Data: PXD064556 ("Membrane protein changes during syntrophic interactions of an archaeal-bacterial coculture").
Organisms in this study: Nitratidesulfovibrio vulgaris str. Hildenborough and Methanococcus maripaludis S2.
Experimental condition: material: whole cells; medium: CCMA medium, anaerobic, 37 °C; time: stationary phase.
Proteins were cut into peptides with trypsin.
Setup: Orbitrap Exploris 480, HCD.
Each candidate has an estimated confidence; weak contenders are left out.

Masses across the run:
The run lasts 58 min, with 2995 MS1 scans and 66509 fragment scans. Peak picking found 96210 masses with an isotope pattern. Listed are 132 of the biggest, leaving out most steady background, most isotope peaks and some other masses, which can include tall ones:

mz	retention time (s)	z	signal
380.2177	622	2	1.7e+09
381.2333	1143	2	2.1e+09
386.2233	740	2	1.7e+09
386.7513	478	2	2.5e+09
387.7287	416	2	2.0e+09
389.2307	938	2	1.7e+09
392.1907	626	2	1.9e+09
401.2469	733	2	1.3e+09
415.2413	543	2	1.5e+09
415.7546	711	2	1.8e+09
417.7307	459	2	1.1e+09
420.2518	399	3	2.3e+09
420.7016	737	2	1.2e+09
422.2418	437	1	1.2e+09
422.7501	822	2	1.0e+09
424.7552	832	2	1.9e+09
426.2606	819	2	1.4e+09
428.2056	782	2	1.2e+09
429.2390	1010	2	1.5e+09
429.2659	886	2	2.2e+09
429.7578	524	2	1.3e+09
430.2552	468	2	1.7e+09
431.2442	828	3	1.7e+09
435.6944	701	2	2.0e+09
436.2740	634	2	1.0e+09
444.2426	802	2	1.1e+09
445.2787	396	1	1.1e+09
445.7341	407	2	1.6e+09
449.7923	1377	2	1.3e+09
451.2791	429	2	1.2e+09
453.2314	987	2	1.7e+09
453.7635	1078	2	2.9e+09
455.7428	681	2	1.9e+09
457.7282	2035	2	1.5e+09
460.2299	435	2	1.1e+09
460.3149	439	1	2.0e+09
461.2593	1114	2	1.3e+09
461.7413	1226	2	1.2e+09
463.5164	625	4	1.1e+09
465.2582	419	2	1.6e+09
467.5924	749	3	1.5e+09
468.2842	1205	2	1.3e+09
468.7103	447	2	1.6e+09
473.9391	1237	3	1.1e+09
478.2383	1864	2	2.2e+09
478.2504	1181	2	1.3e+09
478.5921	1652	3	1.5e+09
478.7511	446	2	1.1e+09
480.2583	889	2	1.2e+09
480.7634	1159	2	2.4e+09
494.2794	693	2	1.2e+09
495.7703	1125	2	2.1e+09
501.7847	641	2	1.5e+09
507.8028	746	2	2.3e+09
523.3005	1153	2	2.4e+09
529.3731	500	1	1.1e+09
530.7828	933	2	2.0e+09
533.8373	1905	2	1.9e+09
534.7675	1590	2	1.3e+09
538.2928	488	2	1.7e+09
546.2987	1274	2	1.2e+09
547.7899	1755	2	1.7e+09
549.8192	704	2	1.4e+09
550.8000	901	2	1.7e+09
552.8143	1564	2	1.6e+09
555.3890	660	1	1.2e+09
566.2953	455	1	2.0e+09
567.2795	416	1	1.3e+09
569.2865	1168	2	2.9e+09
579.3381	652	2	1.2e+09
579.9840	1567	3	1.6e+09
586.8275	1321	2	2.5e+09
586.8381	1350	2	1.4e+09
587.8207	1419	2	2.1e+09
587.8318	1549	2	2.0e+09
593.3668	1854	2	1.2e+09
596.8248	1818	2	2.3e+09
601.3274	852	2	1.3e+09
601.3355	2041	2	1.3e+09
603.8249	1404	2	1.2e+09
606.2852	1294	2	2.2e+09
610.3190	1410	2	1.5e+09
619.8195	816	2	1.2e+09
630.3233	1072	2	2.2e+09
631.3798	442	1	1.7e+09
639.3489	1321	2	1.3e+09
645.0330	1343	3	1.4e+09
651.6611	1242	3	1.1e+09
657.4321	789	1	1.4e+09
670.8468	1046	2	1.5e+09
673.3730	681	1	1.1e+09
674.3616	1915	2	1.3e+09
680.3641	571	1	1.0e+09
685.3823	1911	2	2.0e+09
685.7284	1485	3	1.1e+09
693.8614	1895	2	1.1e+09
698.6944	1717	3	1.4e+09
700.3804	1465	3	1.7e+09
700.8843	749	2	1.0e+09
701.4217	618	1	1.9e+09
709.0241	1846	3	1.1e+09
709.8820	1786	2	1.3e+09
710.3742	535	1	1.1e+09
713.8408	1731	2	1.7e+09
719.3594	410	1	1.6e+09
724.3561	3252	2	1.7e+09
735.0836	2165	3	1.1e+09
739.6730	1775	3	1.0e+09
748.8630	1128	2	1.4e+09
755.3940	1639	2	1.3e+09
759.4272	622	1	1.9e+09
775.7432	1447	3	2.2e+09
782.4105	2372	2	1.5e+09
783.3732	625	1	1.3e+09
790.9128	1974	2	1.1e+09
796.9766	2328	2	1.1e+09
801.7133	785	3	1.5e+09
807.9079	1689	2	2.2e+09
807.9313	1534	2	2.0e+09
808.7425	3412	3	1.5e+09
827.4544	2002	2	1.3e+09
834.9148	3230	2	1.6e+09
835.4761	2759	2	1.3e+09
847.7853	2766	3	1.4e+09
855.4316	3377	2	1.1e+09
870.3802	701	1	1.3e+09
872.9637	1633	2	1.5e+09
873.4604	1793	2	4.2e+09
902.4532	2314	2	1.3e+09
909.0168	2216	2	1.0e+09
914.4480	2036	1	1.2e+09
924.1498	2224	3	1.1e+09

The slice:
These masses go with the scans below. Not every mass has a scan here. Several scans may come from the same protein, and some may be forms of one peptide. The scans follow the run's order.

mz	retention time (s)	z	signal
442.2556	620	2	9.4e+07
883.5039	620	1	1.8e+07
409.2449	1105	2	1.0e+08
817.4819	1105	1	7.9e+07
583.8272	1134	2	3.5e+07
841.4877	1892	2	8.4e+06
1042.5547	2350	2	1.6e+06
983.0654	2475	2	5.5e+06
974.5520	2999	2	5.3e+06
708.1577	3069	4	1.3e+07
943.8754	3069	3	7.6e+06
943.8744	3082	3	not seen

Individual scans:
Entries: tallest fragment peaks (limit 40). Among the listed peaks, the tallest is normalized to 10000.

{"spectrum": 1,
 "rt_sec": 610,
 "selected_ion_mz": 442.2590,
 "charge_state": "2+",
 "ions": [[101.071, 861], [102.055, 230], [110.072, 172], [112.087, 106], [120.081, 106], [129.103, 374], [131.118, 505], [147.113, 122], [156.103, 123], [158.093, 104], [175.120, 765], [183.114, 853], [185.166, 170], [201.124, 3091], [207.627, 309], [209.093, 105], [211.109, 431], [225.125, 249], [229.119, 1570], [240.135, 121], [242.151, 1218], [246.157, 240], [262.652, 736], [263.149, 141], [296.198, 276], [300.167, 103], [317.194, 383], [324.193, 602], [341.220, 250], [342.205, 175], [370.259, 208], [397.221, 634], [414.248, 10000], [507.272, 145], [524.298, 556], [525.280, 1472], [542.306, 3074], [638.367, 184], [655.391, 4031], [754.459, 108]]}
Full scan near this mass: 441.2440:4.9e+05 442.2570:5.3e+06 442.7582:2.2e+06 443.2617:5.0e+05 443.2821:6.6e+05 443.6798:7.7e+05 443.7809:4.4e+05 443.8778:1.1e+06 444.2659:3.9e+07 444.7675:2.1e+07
Sequences that fit:
1. EVIQPAAR 90%
Fragment matches: 414.248 y4, 655.391 y6, 201.124 a2, 542.306 y5, 229.119 b2, 525.280 y5-17, 242.151 internal IQ, 101.071 imm. Q, 175.120 y1, 397.221 y4-17, 324.193 b3-18, 211.109 b2-18, 317.194 y3, 207.627 y4(2+), 341.220 internal VIQ, 246.157 y2, 102.055 a1, 638.367 y6-17, 342.205 b3, 240.135 internal PAA, 754.459 y7, 112.087 imm. R-17, 158.093 y1-17, 300.167 y3-17

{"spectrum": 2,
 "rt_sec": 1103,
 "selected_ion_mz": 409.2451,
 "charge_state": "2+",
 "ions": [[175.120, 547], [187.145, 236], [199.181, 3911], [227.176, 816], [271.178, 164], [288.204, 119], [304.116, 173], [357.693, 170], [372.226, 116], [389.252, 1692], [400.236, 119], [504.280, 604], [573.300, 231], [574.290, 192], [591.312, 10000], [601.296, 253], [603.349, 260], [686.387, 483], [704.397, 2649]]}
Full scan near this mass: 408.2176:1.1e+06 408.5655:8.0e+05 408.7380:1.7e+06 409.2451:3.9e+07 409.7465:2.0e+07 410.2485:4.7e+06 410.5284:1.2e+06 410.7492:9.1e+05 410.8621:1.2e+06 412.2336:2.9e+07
Sequences that fit:
1. LLSDTLR 99%
Fragment matches: 591.312 y5, 199.181 a2, 704.397 y6, 389.252 y3, 227.176 b2, 504.280 y4, 175.120 y1, 686.387 y6-18, 573.300 y5-18, 574.290 y5-17, 304.116 internal SDT, 271.178 y2-17, 288.204 y2, 400.236 precursor-18(2+), 372.226 y3-17

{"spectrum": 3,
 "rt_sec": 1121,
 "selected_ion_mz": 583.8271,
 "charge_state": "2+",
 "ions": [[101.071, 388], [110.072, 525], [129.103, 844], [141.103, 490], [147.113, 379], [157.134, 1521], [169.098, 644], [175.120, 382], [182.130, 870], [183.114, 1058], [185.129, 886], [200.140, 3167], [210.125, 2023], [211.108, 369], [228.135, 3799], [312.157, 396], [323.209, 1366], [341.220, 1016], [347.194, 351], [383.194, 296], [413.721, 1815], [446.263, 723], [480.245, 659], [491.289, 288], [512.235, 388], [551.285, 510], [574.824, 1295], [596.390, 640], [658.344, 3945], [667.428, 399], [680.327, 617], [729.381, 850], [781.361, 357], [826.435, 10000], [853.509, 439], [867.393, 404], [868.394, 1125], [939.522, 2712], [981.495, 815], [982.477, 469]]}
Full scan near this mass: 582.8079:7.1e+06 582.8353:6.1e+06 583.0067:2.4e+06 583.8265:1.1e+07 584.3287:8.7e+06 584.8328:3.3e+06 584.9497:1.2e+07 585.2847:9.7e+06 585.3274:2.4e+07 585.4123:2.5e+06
Sequences that fit:
1. QVIPAPDVAEK 99%
Fragment matches: 826.435 y8, 658.344 y6, 228.135 b2, 200.140 a2, 939.522 y9, 210.125 b2-18, 413.721 y8(2+), 323.209 b3-18, 574.824 precursor-18(2+), 341.220 b3, 729.381 y7, 129.103 y1-18, 446.263 y4, 480.245 internal PAPDV, 169.098 internal PA, 551.285 internal PAPDVA, 141.103 internal PA-28, 312.157 internal PDV, 101.071 a1, 512.235 internal PDVAE, 147.113 y1, 211.108 b2-17, 347.194 y3, 383.194 internal APDV

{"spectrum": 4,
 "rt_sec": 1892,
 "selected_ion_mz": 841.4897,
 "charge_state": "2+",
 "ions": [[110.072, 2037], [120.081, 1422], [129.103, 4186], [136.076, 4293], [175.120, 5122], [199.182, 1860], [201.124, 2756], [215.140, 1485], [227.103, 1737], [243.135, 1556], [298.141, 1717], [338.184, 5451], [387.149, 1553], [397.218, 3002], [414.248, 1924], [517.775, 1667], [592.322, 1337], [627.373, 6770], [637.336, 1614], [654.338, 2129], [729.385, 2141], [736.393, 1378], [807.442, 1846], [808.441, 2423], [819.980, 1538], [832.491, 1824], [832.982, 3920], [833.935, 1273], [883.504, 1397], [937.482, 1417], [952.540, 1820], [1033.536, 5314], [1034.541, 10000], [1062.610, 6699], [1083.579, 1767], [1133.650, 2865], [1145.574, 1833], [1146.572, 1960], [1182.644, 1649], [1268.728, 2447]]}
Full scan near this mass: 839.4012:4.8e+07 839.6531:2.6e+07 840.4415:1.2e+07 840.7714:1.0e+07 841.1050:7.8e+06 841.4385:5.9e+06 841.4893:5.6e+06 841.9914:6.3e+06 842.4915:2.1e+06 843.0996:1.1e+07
Sequences that fit:
1. LLSDTLREVIQPAAR 90%
Fragment matches: 627.373 y11(2+), 175.120 y1, 832.982 precursor-17(2+), 397.218 y4-17, 1268.728 b11, 414.248 y4, 199.182 a2, 883.504 y8

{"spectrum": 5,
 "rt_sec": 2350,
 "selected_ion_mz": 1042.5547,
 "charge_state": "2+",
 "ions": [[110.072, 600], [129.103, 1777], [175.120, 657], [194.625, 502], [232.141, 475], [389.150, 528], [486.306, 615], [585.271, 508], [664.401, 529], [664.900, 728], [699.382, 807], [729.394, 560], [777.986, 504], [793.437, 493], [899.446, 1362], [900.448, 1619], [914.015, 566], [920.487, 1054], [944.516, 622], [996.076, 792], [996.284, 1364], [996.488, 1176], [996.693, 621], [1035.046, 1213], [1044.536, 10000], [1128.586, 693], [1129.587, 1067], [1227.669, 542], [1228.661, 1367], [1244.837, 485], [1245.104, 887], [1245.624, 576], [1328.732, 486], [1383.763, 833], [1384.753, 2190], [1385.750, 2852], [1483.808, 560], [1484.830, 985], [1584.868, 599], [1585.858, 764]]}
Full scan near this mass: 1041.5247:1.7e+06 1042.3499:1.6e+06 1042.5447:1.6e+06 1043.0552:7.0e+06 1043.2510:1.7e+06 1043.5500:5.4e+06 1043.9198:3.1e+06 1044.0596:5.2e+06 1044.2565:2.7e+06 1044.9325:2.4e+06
Sequences that fit: no confident match

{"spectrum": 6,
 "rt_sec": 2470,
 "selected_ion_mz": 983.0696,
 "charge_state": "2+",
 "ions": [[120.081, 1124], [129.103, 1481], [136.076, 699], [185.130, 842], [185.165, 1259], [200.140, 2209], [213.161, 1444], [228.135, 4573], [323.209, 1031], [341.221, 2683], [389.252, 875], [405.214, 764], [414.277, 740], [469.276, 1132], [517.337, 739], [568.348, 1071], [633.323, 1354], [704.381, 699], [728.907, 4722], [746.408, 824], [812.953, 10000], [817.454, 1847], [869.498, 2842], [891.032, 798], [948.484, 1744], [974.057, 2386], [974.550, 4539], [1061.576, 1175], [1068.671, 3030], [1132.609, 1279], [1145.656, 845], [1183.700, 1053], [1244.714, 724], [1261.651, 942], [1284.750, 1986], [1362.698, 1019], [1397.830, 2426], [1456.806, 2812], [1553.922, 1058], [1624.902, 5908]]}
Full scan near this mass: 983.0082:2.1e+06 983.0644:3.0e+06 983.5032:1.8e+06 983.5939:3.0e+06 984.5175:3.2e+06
Relative to scan 3, this peptide measures about 798.49 Da heavier. Recurring here: scan 3's b2 and b3. Moved by the same mass, divided by the ion's charge: that scan's y3 to 1145.656 (y10 here), y6 to 1456.806 (y13 here), y8 to 1624.902 (y15 here), y8(2+) to 812.953 (y15(2+) here).
Sequences that fit:
1. QVIPAPDVAEKLLSDTLR 90%
Fragment matches: 812.953 y15(2+), 1624.902 y15, 728.907 y13(2+), 228.135 b2, 974.550 precursor-17(2+), 869.498 y16(2+), 1456.806 y13, 341.221 b3, 974.057 precursor-18(2+), 200.140 a2, 213.161 internal VI, 185.165 internal VI-28, 323.209 b3-18, 389.252 y3, 1145.656 y10

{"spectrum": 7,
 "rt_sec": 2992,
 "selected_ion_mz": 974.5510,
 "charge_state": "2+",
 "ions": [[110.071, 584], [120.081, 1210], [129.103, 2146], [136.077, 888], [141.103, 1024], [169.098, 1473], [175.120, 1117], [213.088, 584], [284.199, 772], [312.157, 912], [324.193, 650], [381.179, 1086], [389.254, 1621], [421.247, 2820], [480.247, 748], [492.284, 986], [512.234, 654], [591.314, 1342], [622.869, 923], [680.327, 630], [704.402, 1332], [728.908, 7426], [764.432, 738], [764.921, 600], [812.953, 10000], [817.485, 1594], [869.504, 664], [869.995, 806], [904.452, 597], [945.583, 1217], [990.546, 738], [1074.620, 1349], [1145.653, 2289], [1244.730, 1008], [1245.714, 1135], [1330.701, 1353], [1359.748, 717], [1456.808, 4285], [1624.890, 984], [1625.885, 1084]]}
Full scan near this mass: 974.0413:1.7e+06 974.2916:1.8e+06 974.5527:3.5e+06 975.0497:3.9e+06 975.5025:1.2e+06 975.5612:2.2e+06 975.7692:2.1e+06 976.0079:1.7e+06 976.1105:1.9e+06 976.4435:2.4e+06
Against scan 6, this peptide measures about 17.04 Da lighter. Recurring here: that scan's y3, y10, y13, y13(2+), y15, y15(2+) and y16(2+).
Sequences that fit:
1. (pyro)-QVIPAPDVAEKLLSDTLR 99%
Fragment matches: 812.953 y15(2+), 728.908 y13(2+), 1456.808 y13, 421.247 b4, 1145.653 y10, 389.254 y3, 817.485 y7, 169.098 internal PA, 1074.620 y9, 591.314 y5, 704.402 y6, 945.583 y8, 175.120 y1, 381.179 internal PAPD, 1625.885 y15 iso1, 141.103 internal PA-28, 1244.730 y11, 492.284 b5, 1624.890 y15, 622.869 y11(2+), 312.157 internal PDV, 480.247 internal PAPDV, 764.432 y14(2+), 1359.748 y12, 869.504 y16(2+), 324.193 b3, 213.088 internal PD

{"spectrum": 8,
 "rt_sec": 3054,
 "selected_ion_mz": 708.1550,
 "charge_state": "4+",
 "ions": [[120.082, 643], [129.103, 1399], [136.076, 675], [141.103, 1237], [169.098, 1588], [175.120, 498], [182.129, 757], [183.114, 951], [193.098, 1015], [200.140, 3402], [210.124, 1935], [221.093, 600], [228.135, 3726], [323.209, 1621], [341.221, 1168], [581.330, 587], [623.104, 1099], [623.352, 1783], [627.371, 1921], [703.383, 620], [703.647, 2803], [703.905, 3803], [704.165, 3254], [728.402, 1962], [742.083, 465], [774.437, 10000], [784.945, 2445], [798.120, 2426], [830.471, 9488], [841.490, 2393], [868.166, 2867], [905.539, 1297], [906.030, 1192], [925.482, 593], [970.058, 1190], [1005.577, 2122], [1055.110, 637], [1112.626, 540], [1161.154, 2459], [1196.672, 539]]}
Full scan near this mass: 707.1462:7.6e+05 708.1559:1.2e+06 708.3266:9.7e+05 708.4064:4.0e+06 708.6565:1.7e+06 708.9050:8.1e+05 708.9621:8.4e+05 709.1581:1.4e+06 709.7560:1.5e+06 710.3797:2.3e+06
Against scan 6, this peptide measures about 864.47 Da heavier. The peaks in common include that scan's b2 and b3. Moved by the same mass, divided by the ion's charge: scan 6's y13(2+) to 1161.154 (y21(2+) here).
Sequences that fit:
1. QVIPAPDVAEKLLSDTLREVIQPAAR 99%
Fragment matches: 774.437 y21(3+), 830.471 y23(3+), 703.905 precursor-17(4+), 228.135 b2, 200.140 a2, 868.166 y24(3+), 703.647 precursor-18(4+), 1161.154 y21(2+), 784.945 y14(2+), 798.120 y22(3+), 841.490 y15(2+), 1005.577 y18(2+), 728.402 y13(2+), 210.124 b2-18, 627.371 y11(2+), 623.352 y23(4+) iso1, 323.209 b3-18, 169.098 internal PA, 905.539 y16(2+), 141.103 internal PA-28, 970.058 y17(2+), 341.221 b3, 623.104 y23(4+), 1055.110 y19(2+), 703.383 b7-18, 1112.626 y20(2+), 1196.672 y22(2+), 175.120 y1, 742.083 y20(3+)

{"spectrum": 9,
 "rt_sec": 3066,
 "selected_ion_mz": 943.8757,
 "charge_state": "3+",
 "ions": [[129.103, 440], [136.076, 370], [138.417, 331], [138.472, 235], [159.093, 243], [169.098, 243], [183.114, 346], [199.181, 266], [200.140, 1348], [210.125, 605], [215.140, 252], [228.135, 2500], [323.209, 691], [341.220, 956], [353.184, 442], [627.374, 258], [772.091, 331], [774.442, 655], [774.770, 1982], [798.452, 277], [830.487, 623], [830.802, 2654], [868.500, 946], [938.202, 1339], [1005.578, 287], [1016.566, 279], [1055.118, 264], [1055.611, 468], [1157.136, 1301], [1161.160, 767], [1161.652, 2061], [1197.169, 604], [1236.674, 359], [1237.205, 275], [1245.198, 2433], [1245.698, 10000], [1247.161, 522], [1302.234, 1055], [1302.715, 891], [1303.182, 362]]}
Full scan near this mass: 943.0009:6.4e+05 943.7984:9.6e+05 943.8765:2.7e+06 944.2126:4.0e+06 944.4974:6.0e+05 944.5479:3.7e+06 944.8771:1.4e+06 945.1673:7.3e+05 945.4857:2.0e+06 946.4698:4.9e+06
The same neutral mass as scan 8, at another charge and at about the same time. The peaks in common include that scan's b2, b3, y11(2+), y18(2+), y19(2+) and y21(2+).
Sequences that fit:
1. QVIPAPDVAEKLLSDTLREVIQPAAR 60%
Fragment matches: 228.135 b2, 1245.198 y23(2+), 1161.652 y21(2+) iso1, 200.140 a2, 938.202 precursor-17(3+), 341.220 b3, 1161.160 y21(2+), 323.209 b3-18, 210.125 b2-18, 1055.611 y19(2+) iso1, 1236.674 y23-17(2+), 1005.578 y18(2+), 1055.118 y19(2+), 627.374 y11(2+)

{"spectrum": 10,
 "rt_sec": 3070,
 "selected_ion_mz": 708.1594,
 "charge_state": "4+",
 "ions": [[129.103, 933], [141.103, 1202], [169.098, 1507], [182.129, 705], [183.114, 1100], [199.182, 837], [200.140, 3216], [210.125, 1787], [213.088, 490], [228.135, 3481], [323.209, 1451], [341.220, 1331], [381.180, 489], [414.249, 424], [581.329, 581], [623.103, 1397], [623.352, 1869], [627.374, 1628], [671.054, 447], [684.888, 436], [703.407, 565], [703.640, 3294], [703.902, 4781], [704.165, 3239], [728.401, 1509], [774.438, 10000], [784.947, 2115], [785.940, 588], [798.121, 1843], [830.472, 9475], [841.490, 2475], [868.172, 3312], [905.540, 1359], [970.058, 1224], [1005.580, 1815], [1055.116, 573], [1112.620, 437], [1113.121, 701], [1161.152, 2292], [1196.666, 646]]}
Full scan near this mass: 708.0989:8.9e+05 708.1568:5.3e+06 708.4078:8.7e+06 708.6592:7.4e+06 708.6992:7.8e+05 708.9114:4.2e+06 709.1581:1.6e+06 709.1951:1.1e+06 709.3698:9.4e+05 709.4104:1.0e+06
Same precursor as scan 8 and at about the same time. Recurring here: that scan's y20(2+), y21(2+), y21(3+), y22(2+), y22(3+), y23(3+), y23(4+) and y24(3+).
Sequences that fit:
1. QVIPAPDVAEKLLSDTLREVIQPAAR 99%
Fragment matches: 774.438 y21(3+), 830.472 y23(3+), 703.902 precursor-17(4+), 228.135 b2, 868.172 y24(3+), 200.140 a2, 841.490 y15(2+), 1161.152 y21(2+), 784.947 y14(2+), 623.352 y23(4+) iso1, 798.121 y22(3+), 1005.580 y18(2+), 210.125 b2-18, 627.374 y11(2+), 728.401 y13(2+), 169.098 internal PA, 323.209 b3-18, 623.103 y23(4+), 905.540 y16(2+), 341.220 b3, 970.058 y17(2+), 141.103 internal PA-28, 1113.121 y20(2+) iso1, 1196.666 y22(2+), 1055.116 y19(2+), 213.088 internal PD, 381.180 internal PAPD, 1112.620 y20(2+), 684.888 y12(2+), 414.249 y4

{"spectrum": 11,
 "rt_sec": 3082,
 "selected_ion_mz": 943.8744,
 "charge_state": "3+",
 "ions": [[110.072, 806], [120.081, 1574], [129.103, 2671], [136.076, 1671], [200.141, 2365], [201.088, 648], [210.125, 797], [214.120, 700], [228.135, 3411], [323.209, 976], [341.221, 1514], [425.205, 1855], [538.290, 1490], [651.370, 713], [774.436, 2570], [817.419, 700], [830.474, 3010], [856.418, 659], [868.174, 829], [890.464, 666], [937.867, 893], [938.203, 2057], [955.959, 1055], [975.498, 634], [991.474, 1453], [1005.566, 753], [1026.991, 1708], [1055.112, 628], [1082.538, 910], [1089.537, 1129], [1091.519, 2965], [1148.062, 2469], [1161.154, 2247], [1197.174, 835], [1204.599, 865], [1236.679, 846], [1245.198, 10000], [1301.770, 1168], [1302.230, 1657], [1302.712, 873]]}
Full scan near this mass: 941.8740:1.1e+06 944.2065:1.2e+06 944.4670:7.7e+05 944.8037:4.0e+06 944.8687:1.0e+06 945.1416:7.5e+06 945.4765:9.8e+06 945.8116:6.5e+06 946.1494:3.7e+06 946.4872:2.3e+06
The same neutral mass as scan 10, in a different charge state and at about the same time. Shared peaks include scan 10's b2, b3, y19(2+) and y21(2+).
Sequences that fit:
1. QVIPAPDVAEKLLSDTLREVIQPAAR 60%
Fragment matches: 1245.198 y23(2+), 228.135 b2, 200.141 a2, 1161.154 y21(2+), 938.203 precursor-17(3+), 341.221 b3, 323.209 b3-18, 937.867 precursor-18(3+), 1236.679 y23-17(2+), 210.125 b2-18, 201.088 internal AE, 1055.112 y19(2+)

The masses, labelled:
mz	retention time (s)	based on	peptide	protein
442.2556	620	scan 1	EVIQPAAR	Lipoprotein, putative (Q72E18)
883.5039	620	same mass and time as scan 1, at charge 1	EVIQPAAR	Lipoprotein, putative (Q72E18)
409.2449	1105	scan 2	LLSDTLR	Lipoprotein, putative (Q72E18)
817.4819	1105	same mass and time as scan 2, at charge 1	LLSDTLR	Lipoprotein, putative (Q72E18)
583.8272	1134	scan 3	QVIPAPDVAEK	Lipoprotein, putative (Q72E18)
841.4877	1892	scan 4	LLSDTLREVIQPAAR	Lipoprotein, putative (Q72E18)
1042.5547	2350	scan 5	unknown	-
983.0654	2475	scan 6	QVIPAPDVAEKLLSDTLR	Lipoprotein, putative (Q72E18)
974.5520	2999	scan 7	(pyro)-QVIPAPDVAEKLLSDTLR	Lipoprotein, putative (Q72E18)
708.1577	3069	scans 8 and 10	QVIPAPDVAEKLLSDTLREVIQPAAR	Lipoprotein, putative (Q72E18)
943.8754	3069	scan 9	QVIPAPDVAEKLLSDTLREVIQPAAR (uncertain)	Lipoprotein, putative (Q72E18), if the peptide is right
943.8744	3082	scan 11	QVIPAPDVAEKLLSDTLREVIQPAAR (uncertain)	Lipoprotein, putative (Q72E18), if the peptide is right

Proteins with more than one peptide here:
- Scans 1, 2, 3, 4, 6, 7, 8 and 10: 6 peptides of Lipoprotein, putative (DVU_0761, Q72E18, Nitratidesulfovibrio vulgaris). These scans cover residues 164-189 of its 196 residues. Scans 9 and 11 may belong here too.